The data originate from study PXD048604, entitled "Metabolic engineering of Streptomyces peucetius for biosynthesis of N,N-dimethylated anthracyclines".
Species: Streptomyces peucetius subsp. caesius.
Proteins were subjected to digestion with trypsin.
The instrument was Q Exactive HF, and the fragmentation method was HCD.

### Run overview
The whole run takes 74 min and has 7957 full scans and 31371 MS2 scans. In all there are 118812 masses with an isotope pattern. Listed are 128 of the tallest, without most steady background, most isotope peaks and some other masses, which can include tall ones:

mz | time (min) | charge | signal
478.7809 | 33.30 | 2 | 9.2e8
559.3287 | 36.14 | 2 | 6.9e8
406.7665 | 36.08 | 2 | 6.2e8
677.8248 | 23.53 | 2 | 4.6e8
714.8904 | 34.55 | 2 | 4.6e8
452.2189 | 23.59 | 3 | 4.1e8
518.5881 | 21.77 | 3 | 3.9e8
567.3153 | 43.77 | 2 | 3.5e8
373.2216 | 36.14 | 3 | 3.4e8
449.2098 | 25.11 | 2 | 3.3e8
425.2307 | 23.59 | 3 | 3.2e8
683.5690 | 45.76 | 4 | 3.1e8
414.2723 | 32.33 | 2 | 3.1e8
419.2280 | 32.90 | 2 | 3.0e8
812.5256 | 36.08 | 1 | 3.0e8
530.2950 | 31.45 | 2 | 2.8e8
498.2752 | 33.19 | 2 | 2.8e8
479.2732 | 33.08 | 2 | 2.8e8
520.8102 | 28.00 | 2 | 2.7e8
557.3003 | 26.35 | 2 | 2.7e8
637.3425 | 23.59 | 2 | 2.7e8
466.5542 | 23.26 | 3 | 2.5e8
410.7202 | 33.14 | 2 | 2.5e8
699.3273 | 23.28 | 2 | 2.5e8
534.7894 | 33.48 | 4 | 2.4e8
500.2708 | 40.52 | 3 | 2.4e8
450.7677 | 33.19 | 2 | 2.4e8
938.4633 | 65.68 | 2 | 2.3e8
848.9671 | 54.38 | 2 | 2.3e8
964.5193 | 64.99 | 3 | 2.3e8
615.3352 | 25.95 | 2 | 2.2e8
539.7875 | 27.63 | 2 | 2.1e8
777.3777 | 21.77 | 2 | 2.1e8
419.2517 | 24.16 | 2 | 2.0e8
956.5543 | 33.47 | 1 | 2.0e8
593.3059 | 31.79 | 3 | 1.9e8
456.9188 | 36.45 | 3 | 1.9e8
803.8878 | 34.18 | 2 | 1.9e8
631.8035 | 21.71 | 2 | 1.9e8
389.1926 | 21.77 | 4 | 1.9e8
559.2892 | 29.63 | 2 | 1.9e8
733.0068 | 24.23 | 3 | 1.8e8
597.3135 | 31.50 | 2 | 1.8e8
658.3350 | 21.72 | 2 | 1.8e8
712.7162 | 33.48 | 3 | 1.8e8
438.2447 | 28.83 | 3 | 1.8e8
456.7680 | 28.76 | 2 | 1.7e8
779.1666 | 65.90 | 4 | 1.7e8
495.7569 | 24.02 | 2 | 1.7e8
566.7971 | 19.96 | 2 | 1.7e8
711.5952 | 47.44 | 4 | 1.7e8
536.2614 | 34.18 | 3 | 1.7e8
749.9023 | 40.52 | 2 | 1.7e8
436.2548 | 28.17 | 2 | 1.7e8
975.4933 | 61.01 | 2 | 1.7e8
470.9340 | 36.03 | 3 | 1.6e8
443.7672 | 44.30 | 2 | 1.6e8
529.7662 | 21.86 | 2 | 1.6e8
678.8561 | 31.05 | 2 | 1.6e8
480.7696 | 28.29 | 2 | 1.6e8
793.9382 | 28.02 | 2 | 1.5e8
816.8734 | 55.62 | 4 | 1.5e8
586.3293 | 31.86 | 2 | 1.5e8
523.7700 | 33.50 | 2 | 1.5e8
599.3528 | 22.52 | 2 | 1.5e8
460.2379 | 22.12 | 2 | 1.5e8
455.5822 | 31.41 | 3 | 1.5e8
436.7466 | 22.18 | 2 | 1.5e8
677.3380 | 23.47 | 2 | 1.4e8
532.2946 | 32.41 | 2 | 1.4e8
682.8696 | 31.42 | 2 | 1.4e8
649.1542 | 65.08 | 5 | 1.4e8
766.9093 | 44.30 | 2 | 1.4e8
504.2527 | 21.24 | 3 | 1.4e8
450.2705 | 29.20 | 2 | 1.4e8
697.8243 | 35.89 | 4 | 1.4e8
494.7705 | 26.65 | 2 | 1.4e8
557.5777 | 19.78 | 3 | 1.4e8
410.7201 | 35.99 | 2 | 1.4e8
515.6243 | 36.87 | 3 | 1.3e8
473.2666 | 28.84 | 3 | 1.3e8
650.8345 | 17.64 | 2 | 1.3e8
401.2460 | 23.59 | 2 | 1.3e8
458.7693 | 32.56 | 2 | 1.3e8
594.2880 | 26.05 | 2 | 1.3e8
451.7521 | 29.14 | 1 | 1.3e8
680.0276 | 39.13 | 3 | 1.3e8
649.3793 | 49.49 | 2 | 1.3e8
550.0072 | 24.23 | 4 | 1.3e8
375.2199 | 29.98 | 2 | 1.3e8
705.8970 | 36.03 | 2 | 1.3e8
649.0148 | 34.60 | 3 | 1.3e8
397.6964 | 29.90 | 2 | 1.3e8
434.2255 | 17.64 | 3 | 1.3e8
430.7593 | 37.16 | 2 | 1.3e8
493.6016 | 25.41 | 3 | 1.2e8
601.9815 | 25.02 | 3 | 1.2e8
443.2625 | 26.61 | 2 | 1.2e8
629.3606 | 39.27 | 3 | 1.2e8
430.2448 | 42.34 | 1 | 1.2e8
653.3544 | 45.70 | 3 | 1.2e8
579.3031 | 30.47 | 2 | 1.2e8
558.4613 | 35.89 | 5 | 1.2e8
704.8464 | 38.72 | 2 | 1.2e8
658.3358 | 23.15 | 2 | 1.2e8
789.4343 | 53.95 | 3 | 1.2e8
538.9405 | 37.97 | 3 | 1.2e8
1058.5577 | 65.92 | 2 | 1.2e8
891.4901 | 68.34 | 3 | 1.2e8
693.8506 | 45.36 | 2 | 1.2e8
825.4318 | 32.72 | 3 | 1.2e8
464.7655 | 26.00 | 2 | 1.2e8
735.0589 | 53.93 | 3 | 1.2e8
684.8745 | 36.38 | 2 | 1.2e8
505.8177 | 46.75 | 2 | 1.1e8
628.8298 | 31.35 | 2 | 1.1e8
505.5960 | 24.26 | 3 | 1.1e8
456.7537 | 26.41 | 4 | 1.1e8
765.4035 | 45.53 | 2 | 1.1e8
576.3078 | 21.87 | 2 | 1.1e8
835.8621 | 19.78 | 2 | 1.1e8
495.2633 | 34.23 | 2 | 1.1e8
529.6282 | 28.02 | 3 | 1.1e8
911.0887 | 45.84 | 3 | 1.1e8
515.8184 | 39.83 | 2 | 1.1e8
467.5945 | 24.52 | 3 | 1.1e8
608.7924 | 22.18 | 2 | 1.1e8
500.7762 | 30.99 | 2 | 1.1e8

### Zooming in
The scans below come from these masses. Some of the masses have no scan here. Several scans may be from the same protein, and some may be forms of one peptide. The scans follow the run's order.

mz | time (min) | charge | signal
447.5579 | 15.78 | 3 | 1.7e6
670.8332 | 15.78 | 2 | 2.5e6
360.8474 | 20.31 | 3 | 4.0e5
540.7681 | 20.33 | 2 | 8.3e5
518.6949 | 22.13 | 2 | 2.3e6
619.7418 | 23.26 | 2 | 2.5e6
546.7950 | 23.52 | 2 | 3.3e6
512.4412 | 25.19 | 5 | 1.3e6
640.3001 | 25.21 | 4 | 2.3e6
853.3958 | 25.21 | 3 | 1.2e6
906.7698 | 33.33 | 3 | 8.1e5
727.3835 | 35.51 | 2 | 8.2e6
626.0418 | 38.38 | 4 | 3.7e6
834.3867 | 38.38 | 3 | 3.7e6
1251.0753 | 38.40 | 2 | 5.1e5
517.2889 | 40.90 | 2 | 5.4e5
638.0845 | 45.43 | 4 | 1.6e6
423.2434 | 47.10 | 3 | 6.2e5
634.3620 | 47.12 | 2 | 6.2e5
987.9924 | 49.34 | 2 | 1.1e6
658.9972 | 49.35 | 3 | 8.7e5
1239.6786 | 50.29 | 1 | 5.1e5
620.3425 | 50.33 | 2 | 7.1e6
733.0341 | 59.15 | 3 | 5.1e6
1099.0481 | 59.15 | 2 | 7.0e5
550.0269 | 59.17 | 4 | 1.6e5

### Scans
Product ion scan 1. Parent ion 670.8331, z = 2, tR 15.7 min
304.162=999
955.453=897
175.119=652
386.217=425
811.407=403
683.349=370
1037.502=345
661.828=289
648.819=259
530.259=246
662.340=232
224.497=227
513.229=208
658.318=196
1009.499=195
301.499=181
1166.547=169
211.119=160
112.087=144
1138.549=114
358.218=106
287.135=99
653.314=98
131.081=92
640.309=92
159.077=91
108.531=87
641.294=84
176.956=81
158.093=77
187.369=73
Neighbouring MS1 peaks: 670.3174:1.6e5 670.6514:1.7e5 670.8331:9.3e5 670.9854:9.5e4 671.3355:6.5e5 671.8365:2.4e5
Hits:
* GTARPAEQPEER - very strong, 99%
Annotated peaks:
m/z 175.119: y1
m/z 304.162: y2
m/z 530.259: y4
m/z 658.318: y5
m/z 955.453: y8
m/z 159.077: b2
m/z 386.217: b4
m/z 683.349: b7
m/z 811.407: b8
m/z 1037.502: b10
m/z 1166.547: b11
m/z 158.093: y1-NH3
m/z 287.135: y2-NH3
m/z 513.229: y4-NH3
m/z 640.309: y5-H2O
m/z 641.294: y5-NH3
m/z 131.081: a2
m/z 358.218: a4
m/z 1138.549: a11
m/z 661.828: parent-H2O^2+
m/z 112.087: imm(R-NH3)

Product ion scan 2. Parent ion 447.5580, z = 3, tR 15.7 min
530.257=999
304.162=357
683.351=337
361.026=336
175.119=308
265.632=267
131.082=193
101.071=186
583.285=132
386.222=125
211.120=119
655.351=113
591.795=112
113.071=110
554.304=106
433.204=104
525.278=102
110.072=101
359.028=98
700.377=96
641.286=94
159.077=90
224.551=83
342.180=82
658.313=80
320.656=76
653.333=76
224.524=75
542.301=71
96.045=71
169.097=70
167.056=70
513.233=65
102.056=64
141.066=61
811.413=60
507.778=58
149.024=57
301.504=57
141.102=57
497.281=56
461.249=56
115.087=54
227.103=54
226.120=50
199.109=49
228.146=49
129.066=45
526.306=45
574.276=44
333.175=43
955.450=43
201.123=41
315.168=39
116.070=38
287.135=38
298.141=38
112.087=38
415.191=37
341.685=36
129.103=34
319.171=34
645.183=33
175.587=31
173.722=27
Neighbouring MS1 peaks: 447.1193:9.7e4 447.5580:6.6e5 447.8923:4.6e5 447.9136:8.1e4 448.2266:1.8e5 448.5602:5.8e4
Same neutral mass as scan 1, at another charge and at about the same time. Shared peaks include that scan's b4, b7, b8, y1, y2, y4, y5 and y8.
Hits:
* GTARPAEQPEER - very strong, 99%
Annotated peaks:
m/z 175.119: y1
m/z 304.162: y2
m/z 433.204: y3
m/z 530.257: y4
m/z 265.632: y4^2+
m/z 658.313: y5
m/z 955.450: y8
m/z 591.795: y10^2+
m/z 159.077: b2
m/z 386.222: b4
m/z 554.304: b6
m/z 683.351: b7
m/z 342.180: b7^2+
m/z 811.413: b8
m/z 287.135: y2-NH3
m/z 415.191: y3-H2O
m/z 513.233: y4-NH3
m/z 641.286: y5-NH3
m/z 320.656: y5-H2O^2+
m/z 583.285: y10-NH3^2+
m/z 141.066: b2-H2O
m/z 333.175: b7-H2O^2+
m/z 131.082: a2
m/z 655.351: a7
m/z 141.102: int PA-CO
m/z 169.097: int PA
m/z 199.109: int PE-CO
m/z 226.120: int QP
m/z 227.103: int PE
m/z 228.146: int AR
m/z 298.141: int PAE
m/z 101.071: imm(Q)
m/z 102.056: imm(E)
m/z 112.087: imm(R-NH3)

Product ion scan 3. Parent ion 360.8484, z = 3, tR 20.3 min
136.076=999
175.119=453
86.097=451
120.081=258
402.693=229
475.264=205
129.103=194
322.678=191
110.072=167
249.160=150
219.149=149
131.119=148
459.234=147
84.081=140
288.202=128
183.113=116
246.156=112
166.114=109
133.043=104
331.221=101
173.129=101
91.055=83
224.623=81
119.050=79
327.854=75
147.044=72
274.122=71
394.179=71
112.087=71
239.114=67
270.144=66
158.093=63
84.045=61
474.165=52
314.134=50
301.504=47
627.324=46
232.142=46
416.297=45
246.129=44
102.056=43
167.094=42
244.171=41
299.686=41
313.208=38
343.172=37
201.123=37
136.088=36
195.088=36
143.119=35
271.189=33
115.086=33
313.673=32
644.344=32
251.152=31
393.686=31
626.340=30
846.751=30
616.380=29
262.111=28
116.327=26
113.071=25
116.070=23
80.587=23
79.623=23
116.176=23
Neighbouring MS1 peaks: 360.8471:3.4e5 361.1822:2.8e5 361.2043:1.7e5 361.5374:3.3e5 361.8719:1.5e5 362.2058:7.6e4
Hits:
* YLC[Carbamidomethyl]PTDRR - very strong, 99%
Annotated peaks:
m/z 175.119: y1
m/z 331.221: y2
m/z 166.114: y2^2+
m/z 644.344: y5
m/z 322.678: y5^2+
m/z 402.693: y6^2+
m/z 459.234: y7^2+
m/z 158.093: y1-NH3
m/z 313.208: y2-H2O
m/z 626.340: y5-H2O
m/z 627.324: y5-NH3
m/z 313.673: y5-H2O^2+
m/z 393.686: y6-H2O^2+
m/z 394.179: y6-NH3^2+
m/z 249.160: a2
m/z 246.129: int LC[Carbamidomethyl]-CO
m/z 274.122: int LC[Carbamidomethyl]
m/z 314.134: int PTD
m/z 474.165: int C[Carbamidomethyl]PTD
m/z 86.097: imm(L/I)
m/z 112.087: imm(R-NH3)
m/z 133.043: imm(C(cam))
m/z 136.076: imm(Y)

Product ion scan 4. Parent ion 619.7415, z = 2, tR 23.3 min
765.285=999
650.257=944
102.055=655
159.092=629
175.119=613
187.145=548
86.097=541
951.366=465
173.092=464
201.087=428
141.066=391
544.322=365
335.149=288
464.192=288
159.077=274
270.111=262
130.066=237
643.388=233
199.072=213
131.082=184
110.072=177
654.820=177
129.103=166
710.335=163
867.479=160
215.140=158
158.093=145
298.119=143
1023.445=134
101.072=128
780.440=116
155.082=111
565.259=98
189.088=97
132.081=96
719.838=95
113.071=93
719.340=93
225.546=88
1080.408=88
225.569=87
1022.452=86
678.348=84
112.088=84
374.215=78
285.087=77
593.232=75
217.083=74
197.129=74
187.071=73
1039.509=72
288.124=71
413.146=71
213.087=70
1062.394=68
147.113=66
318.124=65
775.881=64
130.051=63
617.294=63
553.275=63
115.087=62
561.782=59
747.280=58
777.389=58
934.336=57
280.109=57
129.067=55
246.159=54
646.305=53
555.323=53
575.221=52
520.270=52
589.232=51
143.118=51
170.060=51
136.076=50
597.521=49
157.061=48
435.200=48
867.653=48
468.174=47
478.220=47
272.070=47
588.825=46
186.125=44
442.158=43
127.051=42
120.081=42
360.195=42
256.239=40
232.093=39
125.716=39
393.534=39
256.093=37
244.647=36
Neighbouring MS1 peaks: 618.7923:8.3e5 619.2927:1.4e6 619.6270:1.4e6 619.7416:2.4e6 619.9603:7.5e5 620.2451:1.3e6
Hits:
* ASEWDGEEC[Carbamidomethyl]R - very strong, 99%
Annotated peaks:
m/z 175.119: y1
m/z 335.149: y2
m/z 464.192: y3
m/z 593.232: y4
m/z 650.257: y5
m/z 765.285: y6
m/z 951.366: y7
m/z 1080.408: y8
m/z 159.077: b2
m/z 288.124: b3
m/z 589.232: b5
m/z 158.093: y1-NH3
m/z 318.124: y2-NH3
m/z 575.221: y4-H2O
m/z 747.280: y6-H2O
m/z 934.336: y7-NH3
m/z 1062.394: y8-H2O
m/z 141.066: b2-H2O
m/z 270.111: b3-H2O
m/z 131.082: a2
m/z 187.071: int GE
m/z 189.088: int SE-CO
m/z 199.072: int SE-H2O
m/z 217.083: int SE
m/z 102.055: imm(E)
m/z 112.088: imm(R-NH3)
m/z 159.092: imm(W)

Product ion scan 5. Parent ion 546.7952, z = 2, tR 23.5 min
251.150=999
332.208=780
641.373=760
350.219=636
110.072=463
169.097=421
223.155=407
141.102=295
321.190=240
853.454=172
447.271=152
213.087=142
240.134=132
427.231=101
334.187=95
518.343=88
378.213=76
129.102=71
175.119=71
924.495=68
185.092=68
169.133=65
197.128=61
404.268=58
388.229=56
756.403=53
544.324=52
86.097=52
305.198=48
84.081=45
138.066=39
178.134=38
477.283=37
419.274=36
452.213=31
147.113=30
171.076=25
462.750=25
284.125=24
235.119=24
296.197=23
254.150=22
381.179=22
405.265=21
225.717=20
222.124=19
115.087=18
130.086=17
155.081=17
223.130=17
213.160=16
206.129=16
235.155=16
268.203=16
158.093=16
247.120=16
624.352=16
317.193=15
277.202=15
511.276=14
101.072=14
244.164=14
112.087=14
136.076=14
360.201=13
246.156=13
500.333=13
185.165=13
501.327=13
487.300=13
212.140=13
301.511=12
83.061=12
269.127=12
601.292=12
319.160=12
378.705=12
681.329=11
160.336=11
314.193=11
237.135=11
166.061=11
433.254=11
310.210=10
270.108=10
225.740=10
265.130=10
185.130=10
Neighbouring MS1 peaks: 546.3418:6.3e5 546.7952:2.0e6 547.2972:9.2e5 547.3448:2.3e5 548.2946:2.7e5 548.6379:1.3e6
Hits:
* APAPDPGVAAAR - very strong, 99%
Annotated peaks:
m/z 175.119: y1
m/z 246.156: y2
m/z 317.193: y3
m/z 388.229: y4
m/z 487.300: y5
m/z 544.324: y6
m/z 641.373: y7
m/z 321.190: y7^2+
m/z 756.403: y8
m/z 378.705: y8^2+
m/z 853.454: y9
m/z 427.231: y9^2+
m/z 924.495: y10
m/z 462.750: y10^2+
m/z 511.276: y11^2+
m/z 169.097: b2
m/z 240.134: b3
m/z 452.213: b5
m/z 158.093: y1-NH3
m/z 624.352: y7-NH3
m/z 222.124: b3-H2O
m/z 141.102: a2
m/z 212.140: a3
m/z 254.150: int PGV
m/z 270.108: int DPG
m/z 284.125: int APD
m/z 381.179: int PAPD
m/z 112.087: imm(R-NH3)

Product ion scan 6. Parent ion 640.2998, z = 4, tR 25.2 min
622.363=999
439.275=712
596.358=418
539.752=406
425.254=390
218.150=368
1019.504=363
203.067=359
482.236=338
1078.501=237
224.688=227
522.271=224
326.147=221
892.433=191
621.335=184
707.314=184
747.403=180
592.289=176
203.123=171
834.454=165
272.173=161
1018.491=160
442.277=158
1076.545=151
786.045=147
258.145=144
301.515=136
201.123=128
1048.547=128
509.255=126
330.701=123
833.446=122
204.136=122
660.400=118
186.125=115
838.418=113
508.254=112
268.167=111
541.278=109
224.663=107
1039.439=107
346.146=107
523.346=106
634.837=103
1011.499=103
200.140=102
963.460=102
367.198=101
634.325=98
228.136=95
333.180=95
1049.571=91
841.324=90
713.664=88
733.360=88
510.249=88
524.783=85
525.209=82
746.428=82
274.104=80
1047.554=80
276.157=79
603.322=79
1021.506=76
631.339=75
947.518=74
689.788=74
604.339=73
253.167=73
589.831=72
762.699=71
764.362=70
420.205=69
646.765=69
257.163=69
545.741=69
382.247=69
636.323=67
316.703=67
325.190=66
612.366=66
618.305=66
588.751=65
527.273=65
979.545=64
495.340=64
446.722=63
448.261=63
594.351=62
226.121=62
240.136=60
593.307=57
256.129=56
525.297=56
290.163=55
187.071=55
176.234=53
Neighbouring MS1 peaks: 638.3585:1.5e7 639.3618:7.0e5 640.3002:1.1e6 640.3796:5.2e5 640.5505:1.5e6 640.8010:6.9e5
Hits:
* SDASEYRTEHDSMGDVRVPAHAK - very strong, 99%
Annotated peaks:
m/z 218.150: y2
m/z 622.363: y6
m/z 439.275: y8^2+
m/z 1049.571: y10
m/z 525.297: y10^2+
m/z 634.325: y12^2+
m/z 733.360: y19^3+
m/z 786.045: y21^3+
m/z 203.067: b2
m/z 274.104: b3
m/z 1039.439: b9
m/z 588.751: b10^2+
m/z 689.788: b12^2+
m/z 841.324: b15^2+
m/z 200.140: y2-H2O
m/z 201.123: y2-NH3
m/z 268.167: int VPA

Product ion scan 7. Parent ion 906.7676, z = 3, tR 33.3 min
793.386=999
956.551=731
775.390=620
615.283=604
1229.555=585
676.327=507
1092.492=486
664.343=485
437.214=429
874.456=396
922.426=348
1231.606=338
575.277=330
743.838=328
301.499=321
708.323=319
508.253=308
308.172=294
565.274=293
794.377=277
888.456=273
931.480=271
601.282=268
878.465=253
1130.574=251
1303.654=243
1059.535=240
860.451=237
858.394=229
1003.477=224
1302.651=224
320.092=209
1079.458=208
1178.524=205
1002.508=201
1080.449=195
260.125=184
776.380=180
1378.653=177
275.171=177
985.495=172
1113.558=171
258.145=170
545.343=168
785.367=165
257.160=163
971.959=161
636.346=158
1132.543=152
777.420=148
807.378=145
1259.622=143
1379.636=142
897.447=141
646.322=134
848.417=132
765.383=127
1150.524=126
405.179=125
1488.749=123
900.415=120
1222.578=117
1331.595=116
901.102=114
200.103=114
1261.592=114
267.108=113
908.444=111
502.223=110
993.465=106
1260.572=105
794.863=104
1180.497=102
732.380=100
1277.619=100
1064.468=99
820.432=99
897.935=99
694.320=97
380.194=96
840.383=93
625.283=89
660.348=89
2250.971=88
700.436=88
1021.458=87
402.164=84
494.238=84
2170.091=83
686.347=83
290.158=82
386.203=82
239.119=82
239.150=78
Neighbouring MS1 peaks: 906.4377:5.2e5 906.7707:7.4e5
Hits:
* ATRSTEEVEEQAQEAQAAEDLKER - strong, 90%
Annotated peaks:
m/z 545.343: y4
m/z 860.451: y7
m/z 931.480: y8
m/z 1059.535: y9
m/z 1130.574: y10
m/z 1259.622: y11
m/z 646.322: b6
m/z 1003.477: b9
m/z 1260.572: b11
m/z 1331.595: b12
m/z 794.863: b14^2+
m/z 386.203: y6-H2O^2+
m/z 1113.558: y10-NH3
m/z 785.367: y14-NH3^2+
m/z 1092.492: y19-H2O^2+
m/z 200.103: b4-NH3^2+
m/z 1021.458: b19-NH3^2+
m/z 901.102: parent-NH3^3+
Probable co-eluting peptide: SATYPDRETAHWATQQVVTGNEQK, charge 3, m/z 906.44; its peaks: b3 260.125, y2 275.171, y5 575.277, y6 676.327, y7 775.390, b11 1229.555, y13 1488.749

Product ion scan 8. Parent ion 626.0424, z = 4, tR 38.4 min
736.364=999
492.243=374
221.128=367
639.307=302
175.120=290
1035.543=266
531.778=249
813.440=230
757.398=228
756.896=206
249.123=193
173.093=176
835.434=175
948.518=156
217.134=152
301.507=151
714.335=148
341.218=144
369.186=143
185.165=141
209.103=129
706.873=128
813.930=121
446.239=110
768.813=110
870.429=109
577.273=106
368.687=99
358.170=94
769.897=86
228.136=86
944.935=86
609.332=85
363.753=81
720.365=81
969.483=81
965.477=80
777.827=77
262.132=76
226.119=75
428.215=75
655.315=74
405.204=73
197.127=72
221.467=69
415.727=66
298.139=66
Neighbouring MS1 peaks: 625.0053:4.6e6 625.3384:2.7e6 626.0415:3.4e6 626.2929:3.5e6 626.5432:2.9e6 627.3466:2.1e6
Hits:
* ATATMHAAADDESGHSLVPFSTER - strong, 90%
Annotated peaks:
m/z 175.120: y1
m/z 492.243: y4
m/z 639.307: y5
m/z 736.364: y6
m/z 368.687: y6^2+
m/z 835.434: y7
m/z 948.518: y8
m/z 1035.543: y9
m/z 944.935: y18^2+
m/z 173.093: b2
m/z 226.119: b3-H2O
m/z 298.139: b6-H2O^2+
m/z 197.127: int VP
m/z 209.103: int HA
Probable co-eluting peptide: LVQVKDGAVVGVHMVGDR, charge 3, m/z 627.01; its peaks: b3 341.218, y4 446.239, y6 714.335, y8 870.429

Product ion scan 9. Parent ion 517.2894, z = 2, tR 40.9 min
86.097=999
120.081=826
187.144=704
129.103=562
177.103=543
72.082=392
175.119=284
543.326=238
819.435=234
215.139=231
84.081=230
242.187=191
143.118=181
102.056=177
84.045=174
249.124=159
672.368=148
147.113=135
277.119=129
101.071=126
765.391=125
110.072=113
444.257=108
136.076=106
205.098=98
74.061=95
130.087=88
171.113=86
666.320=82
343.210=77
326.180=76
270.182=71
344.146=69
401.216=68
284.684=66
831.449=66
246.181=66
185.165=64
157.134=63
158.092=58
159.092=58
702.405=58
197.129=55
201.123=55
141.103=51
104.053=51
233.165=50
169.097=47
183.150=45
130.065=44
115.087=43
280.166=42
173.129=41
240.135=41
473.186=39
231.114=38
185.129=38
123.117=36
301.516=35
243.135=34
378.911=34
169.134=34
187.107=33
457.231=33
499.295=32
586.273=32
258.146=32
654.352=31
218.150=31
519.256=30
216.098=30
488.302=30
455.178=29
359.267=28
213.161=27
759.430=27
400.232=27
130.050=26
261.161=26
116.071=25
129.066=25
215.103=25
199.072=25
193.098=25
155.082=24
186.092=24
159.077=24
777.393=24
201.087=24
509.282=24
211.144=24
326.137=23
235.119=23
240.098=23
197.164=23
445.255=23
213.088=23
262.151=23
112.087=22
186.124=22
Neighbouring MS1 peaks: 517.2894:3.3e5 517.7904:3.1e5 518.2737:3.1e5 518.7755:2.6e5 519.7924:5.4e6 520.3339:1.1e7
Hits:
* TLFEVTPAR - very strong, 99%
Annotated peaks:
m/z 175.119: y1
m/z 343.210: y3
m/z 444.257: y4
m/z 543.326: y5
m/z 672.368: y6
m/z 819.435: y7
m/z 215.139: b2
m/z 158.092: y1-NH3
m/z 326.180: y3-NH3
m/z 654.352: y6-H2O
m/z 401.216: y7-H2O^2+
m/z 197.129: b2-H2O
m/z 74.061: a1
m/z 187.144: a2
m/z 141.103: int PA-CO
m/z 169.097: int PA
m/z 173.129: int VT-CO
m/z 201.123: int VT
m/z 233.165: int LF-CO
m/z 249.124: int FE-CO
m/z 261.161: int LF
m/z 277.119: int FE
m/z 72.082: imm(V)
m/z 84.045: imm(E-H2O)
m/z 86.097: imm(L/I)
m/z 102.056: imm(E)
m/z 112.087: imm(R-NH3)
m/z 120.081: imm(F)

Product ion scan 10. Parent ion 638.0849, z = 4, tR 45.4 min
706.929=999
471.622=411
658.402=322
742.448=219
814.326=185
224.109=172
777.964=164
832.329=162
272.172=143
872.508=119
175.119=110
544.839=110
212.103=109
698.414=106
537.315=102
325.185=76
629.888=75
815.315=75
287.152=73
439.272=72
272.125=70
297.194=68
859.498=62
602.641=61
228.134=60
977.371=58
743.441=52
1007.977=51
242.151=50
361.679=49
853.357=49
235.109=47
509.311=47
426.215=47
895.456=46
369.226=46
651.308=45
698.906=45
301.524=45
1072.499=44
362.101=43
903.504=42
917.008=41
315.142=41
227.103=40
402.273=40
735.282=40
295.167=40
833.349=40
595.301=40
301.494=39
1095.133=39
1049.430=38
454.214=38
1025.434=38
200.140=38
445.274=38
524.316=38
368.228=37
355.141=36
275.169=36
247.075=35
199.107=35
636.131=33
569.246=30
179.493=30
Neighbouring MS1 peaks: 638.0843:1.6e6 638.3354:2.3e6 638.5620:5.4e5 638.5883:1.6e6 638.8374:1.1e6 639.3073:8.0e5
Hits:
* QWGVDMDYAAPGGLAKPVRPAPPR - very strong, 99%
Annotated peaks:
m/z 175.119: y1
m/z 272.172: y2
m/z 369.226: y3
m/z 537.315: y5
m/z 445.274: y8^2+
m/z 544.839: y10^2+
m/z 629.888: y12^2+
m/z 658.402: y13^2+
m/z 439.272: y13^3+
m/z 706.929: y14^2+
m/z 471.622: y14^3+
m/z 742.448: y15^2+
m/z 777.964: y16^2+
m/z 859.498: y17^2+
m/z 917.008: y18^2+
m/z 315.142: b2
m/z 832.329: b7
m/z 872.508: y8-NH3
m/z 698.414: y14-NH3^2+
m/z 355.141: b3-NH3
m/z 454.214: b4-NH3
m/z 814.326: b7-H2O
m/z 287.152: a2
m/z 200.140: int AK
m/z 212.103: int PGG
m/z 228.134: int GGL
m/z 235.109: int YA
m/z 242.151: int GLA
m/z 247.075: int DM
m/z 272.125: int GVD
m/z 297.194: int AKP
m/z 325.185: int PGGL
m/z 362.101: int DMD
m/z 524.316: int PGGLAK

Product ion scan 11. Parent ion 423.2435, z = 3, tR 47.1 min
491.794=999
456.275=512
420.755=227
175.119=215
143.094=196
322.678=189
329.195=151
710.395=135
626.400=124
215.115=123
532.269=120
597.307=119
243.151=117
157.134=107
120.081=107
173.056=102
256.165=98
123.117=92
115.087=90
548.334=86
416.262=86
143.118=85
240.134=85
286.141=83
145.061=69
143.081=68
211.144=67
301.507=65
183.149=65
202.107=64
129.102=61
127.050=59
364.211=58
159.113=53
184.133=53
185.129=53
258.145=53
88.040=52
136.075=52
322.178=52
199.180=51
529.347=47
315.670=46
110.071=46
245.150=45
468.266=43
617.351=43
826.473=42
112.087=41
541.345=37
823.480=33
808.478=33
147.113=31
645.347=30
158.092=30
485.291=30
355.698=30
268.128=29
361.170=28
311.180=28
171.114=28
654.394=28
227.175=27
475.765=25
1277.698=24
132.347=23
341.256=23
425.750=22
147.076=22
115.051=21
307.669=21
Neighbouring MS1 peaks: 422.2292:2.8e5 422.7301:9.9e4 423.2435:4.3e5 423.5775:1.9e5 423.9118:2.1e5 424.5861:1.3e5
Hits:
* DGLAALLERPGR - very strong, 99%
Annotated peaks:
m/z 175.119: y1
m/z 329.195: y3
m/z 485.291: y4
m/z 243.151: y4^2+
m/z 307.669: y5^2+
m/z 364.211: y6^2+
m/z 420.755: y7^2+
m/z 456.275: y8^2+
m/z 491.794: y9^2+
m/z 548.334: y10^2+
m/z 173.056: b2
m/z 286.141: b3
m/z 654.394: b7
m/z 158.092: y1-NH3
m/z 215.115: y2-NH3
m/z 468.266: y4-NH3
m/z 597.307: y5-NH3
m/z 710.395: y6-NH3
m/z 355.698: y6-NH3^2+
m/z 823.480: y7-NH3
m/z 268.128: b3-H2O
m/z 88.040: a1
m/z 145.061: a2
m/z 258.145: a3
m/z 115.087: int AA-CO
m/z 143.081: int AA
m/z 143.118: int GL-CO
m/z 157.134: int LA-CO
m/z 171.114: int GL
m/z 185.129: int LA
m/z 199.180: int LL-CO
m/z 227.175: int LL
m/z 256.165: int LAA
m/z 112.087: imm(R-NH3)

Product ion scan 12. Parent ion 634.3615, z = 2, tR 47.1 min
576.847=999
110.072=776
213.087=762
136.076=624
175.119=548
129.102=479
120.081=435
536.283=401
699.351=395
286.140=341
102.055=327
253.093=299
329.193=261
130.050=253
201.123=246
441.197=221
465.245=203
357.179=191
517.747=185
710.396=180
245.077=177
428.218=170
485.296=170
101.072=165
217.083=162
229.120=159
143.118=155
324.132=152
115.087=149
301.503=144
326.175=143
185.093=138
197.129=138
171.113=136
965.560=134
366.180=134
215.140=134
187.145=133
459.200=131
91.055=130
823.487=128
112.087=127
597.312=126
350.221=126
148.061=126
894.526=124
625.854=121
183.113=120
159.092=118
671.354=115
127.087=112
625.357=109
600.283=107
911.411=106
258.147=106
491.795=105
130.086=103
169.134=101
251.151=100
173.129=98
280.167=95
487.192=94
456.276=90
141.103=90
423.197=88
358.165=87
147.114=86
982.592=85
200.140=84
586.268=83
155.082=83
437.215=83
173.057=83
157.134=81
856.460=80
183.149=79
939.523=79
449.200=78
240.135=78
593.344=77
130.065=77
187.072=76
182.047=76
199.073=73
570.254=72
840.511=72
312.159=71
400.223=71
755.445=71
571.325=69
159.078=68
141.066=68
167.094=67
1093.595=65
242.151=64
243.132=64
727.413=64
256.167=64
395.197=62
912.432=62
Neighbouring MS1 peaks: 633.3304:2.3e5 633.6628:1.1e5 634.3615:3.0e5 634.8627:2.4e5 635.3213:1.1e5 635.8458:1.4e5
Same neutral mass as scan 11, at another charge and at about the same time. Shared peaks include scan 11's b2, b3, y1, y3, y4, y8^2+ and y9^2+.
Hits:
* DGLAALLERPGR - very strong, 99%
Annotated peaks:
m/z 175.119: y1
m/z 329.193: y3
m/z 485.296: y4
m/z 727.413: y6
m/z 840.511: y7
m/z 456.276: y8^2+
m/z 982.592: y9
m/z 491.795: y9^2+
m/z 576.847: y11^2+
m/z 173.057: b2
m/z 286.140: b3
m/z 357.179: b4
m/z 428.218: b5
m/z 939.523: b9
m/z 1093.595: b11
m/z 597.312: y5-NH3
m/z 710.396: y6-NH3
m/z 823.487: y7-NH3
m/z 894.526: y8-NH3
m/z 965.560: y9-NH3
m/z 258.147: a3
m/z 400.223: a5
m/z 625.357: parent-H2O^2+
m/z 625.854: parent-NH3^2+
m/z 242.151: int GLA
m/z 256.167: int LAA
m/z 102.055: imm(E)
m/z 112.087: imm(R-NH3)

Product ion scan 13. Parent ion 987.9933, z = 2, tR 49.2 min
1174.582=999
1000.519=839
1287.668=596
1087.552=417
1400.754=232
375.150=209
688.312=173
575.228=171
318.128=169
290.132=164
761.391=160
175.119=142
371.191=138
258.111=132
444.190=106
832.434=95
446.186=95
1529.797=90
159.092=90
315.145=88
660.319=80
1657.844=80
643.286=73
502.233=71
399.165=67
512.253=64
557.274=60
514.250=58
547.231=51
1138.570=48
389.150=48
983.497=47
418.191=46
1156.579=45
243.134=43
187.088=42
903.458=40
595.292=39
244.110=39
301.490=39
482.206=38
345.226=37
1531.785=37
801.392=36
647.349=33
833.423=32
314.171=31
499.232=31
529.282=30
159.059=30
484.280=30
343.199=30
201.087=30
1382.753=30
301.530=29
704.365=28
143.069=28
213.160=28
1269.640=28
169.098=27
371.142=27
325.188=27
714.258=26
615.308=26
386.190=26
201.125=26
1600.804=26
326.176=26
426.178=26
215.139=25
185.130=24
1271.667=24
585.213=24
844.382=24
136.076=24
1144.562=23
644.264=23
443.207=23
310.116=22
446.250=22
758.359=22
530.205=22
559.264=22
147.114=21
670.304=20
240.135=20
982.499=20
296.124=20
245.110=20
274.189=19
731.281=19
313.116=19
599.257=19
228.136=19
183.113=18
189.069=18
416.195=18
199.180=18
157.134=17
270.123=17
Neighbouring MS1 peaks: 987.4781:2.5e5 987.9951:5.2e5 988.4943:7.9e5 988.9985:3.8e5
Hits:
* MWGAEIISSPAAGGSNTAVR - very strong, 99%
Annotated peaks:
m/z 175.119: y1
m/z 274.189: y2
m/z 345.226: y3
m/z 647.349: y6
m/z 704.365: y7
m/z 761.391: y8
m/z 832.434: y9
m/z 903.458: y10
m/z 1000.519: y11
m/z 1087.552: y12
m/z 1174.582: y13
m/z 1287.668: y14
m/z 1400.754: y15
m/z 1529.797: y16
m/z 1657.844: y18
m/z 318.128: b2
m/z 375.150: b3
m/z 446.186: b4
m/z 575.228: b5
m/z 688.312: b6
m/z 801.392: b7
m/z 982.499: y11-H2O
m/z 983.497: y11-NH3
m/z 1156.579: y13-H2O
m/z 1382.753: y15-H2O
m/z 670.304: b6-H2O
m/z 290.132: a2
m/z 418.191: a4
m/z 547.231: a5
m/z 660.319: a6
m/z 169.098: int PA
m/z 183.113: int IS-H2O
m/z 201.087: int AE
m/z 201.125: int IS
m/z 215.139: int EI-CO
m/z 240.135: int PAA
m/z 243.134: int EI
m/z 244.110: int WG
m/z 258.111: int GAE
m/z 314.171: int AEI
m/z 315.145: int WGA
m/z 371.191: int GAEI
m/z 444.190: int WGAE
m/z 159.092: imm(W)

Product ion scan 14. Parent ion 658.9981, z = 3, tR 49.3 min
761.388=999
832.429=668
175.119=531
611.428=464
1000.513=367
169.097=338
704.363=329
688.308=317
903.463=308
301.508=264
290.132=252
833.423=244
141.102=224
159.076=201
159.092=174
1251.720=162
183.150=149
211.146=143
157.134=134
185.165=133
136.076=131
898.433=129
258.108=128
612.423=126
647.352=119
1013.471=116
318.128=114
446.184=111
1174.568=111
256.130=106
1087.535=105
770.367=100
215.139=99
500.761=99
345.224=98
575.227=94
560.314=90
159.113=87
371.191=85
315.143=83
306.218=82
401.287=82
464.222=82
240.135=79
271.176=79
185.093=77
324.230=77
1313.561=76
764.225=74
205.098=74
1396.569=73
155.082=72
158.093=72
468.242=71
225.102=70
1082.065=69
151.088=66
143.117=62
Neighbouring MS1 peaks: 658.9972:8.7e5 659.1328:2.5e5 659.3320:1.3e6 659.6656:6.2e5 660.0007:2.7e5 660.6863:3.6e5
The same neutral mass as scan 13, in a different charge state and at about the same time. Shared peaks include scan 13's y6, y7, y8, y9, y10, y11, y12 and y13.
Hits:
* MWGAEIISSPAAGGSNTAVR - very strong, 99%
Annotated peaks:
m/z 175.119: y1
m/z 345.224: y3
m/z 560.314: y5
m/z 647.352: y6
m/z 704.363: y7
m/z 761.388: y8
m/z 832.429: y9
m/z 903.463: y10
m/z 1000.513: y11
m/z 500.761: y11^2+
m/z 1087.535: y12
m/z 1174.568: y13
m/z 318.128: b2
m/z 446.184: b4
m/z 575.227: b5
m/z 688.308: b6
m/z 158.093: y1-NH3
m/z 290.132: a2
m/z 141.102: int PA-CO
m/z 169.097: int PA
m/z 185.093: int SP
m/z 240.135: int PAA
m/z 256.130: int SPA
m/z 258.108: int GAE
m/z 315.143: int WGA
m/z 371.191: int GAEI
m/z 159.092: imm(W)

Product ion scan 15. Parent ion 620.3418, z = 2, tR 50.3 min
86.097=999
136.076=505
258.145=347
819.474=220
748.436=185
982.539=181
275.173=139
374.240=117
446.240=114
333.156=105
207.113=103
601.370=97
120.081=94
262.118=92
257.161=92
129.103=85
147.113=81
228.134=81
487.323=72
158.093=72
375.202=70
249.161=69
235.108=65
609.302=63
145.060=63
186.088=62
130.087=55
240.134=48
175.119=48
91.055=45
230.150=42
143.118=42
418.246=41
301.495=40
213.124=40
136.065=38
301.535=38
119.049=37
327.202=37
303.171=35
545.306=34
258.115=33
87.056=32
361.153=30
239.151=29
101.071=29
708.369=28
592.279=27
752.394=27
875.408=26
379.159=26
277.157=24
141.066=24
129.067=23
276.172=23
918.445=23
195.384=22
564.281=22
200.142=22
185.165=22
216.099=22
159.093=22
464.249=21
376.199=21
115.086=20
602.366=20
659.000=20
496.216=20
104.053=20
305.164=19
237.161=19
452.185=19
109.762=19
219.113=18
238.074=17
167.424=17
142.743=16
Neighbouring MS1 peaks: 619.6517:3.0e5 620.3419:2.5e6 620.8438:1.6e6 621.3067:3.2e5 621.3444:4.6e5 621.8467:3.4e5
Hits:
* SGIYAFNLVQK - very strong, 99%
Annotated peaks:
m/z 147.113: y1
m/z 275.173: y2
m/z 374.240: y3
m/z 487.323: y4
m/z 601.370: y5
m/z 748.436: y6
m/z 819.474: y7
m/z 982.539: y8
m/z 145.060: b2
m/z 258.145: b3
m/z 129.103: y1-H2O
m/z 130.087: y1-NH3
m/z 257.161: y2-H2O
m/z 240.134: b3-H2O
m/z 230.150: a3
m/z 207.113: int YA-CO
m/z 219.113: int AF
m/z 228.134: int NL
m/z 235.108: int YA
m/z 249.161: int IY-CO
m/z 262.118: int FN
m/z 277.157: int IY
m/z 327.202: int NLV
m/z 333.156: int AFN
m/z 375.202: int FNL
m/z 446.240: int AFNL
m/z 496.216: int YAFN
m/z 86.097: imm(L/I)
m/z 87.056: imm(N)
m/z 101.071: imm(Q)
m/z 120.081: imm(F)
m/z 136.076: imm(Y)

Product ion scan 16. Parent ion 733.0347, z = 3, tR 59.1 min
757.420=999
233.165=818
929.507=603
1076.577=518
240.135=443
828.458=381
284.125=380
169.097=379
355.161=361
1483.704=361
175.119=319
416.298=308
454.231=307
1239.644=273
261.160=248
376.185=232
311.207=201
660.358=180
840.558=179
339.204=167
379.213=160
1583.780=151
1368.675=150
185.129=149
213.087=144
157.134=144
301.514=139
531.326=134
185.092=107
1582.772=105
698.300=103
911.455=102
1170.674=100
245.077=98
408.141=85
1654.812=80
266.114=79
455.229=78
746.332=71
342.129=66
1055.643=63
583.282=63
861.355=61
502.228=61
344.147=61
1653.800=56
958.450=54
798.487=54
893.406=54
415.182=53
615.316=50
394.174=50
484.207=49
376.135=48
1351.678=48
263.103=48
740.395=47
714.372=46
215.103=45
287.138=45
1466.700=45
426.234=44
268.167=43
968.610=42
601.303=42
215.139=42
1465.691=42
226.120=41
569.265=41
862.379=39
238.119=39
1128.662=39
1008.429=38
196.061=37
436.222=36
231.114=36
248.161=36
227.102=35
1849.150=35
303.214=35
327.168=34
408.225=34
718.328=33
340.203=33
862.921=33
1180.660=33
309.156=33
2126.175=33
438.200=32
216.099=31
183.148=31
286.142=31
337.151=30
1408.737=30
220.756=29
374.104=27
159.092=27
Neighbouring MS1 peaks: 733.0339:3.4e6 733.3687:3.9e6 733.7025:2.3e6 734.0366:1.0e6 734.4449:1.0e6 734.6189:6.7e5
Hits:
* IFDPAAVDEYFTAPEDIKR - very strong, 99%
Annotated peaks:
m/z 175.119: y1
m/z 303.214: y2
m/z 416.298: y3
m/z 531.326: y4
m/z 660.358: y5
m/z 757.420: y6
m/z 379.213: y6^2+
m/z 828.458: y7
m/z 929.507: y8
m/z 1076.577: y9
m/z 1239.644: y10
m/z 1368.675: y11
m/z 1483.704: y12
m/z 1582.772: y13
m/z 1653.800: y14
m/z 862.921: y15^2+
m/z 911.455: y16^2+
m/z 261.160: b2
m/z 376.185: b3
m/z 615.316: b6
m/z 714.372: b7
m/z 958.450: b9
m/z 740.395: y6-NH3
m/z 1465.691: y12-H2O
m/z 455.229: b4-H2O
m/z 233.165: a2
m/z 169.097: int PA
m/z 185.092: int DP-CO
m/z 213.087: int DP
m/z 215.103: int VD
m/z 227.102: int PE
m/z 240.135: int PAA
m/z 245.077: int DE
m/z 263.103: int FD
m/z 284.125: int DPA
m/z 286.142: int AVD
m/z 339.204: int PAAV
m/z 342.129: int PED
m/z 344.147: int VDE
m/z 355.161: int DPAA
m/z 408.141: int DEY
m/z 415.182: int AVDE
m/z 454.231: int PAAVD
m/z 1466.700: y12-H2O isotope
m/z 1583.780: y13 isotope
m/z 1654.812: y14 isotope

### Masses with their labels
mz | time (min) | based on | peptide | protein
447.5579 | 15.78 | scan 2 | GTARPAEQPEER | -
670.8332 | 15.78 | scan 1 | GTARPAEQPEER | -
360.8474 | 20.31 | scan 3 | YLC[Carbamidomethyl]PTDRR | MarR family transcriptional regulator (A0ABY6I8D1)
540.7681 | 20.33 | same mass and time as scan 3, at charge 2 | YLC[Carbamidomethyl]PTDRR | MarR family transcriptional regulator (A0ABY6I8D1)
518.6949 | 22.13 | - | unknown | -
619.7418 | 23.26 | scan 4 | ASEWDGEEC[Carbamidomethyl]R | -
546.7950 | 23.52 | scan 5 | APAPDPGVAAAR | otsB
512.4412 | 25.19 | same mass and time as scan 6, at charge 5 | SDASEYRTEHDSMGDVRVPAHAK | -
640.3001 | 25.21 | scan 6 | SDASEYRTEHDSMGDVRVPAHAK | -
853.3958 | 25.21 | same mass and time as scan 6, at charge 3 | SDASEYRTEHDSMGDVRVPAHAK | -
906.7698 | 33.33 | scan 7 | ATRSTEEVEEQAQEAQAAEDLKER | -
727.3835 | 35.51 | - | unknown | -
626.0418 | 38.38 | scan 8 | ATATMHAAADDESGHSLVPFSTER | -
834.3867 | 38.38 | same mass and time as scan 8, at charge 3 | ATATMHAAADDESGHSLVPFSTER | -
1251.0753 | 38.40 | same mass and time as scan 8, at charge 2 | ATATMHAAADDESGHSLVPFSTER | -
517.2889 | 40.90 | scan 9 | TLFEVTPAR | -
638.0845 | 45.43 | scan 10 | QWGVDMDYAAPGGLAKPVRPAPPR | -
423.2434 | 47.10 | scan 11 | DGLAALLERPGR | otsB
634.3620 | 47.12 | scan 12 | DGLAALLERPGR | otsB
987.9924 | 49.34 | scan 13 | MWGAEIISSPAAGGSNTAVR | -
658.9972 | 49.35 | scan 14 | MWGAEIISSPAAGGSNTAVR | -
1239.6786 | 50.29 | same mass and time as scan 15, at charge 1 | SGIYAFNLVQK | -
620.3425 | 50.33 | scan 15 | SGIYAFNLVQK | -
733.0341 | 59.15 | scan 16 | IFDPAAVDEYFTAPEDIKR | -
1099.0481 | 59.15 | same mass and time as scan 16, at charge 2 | IFDPAAVDEYFTAPEDIKR | -
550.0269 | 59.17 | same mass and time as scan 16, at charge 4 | IFDPAAVDEYFTAPEDIKR | -

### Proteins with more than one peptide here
- Scans 5, 11 and 12: 2 peptides of Trehalose 6-phosphate phosphatase (otsB, A0ABY6I7T5). These scans cover residues 23-34 and 121-132 of its 284 residues.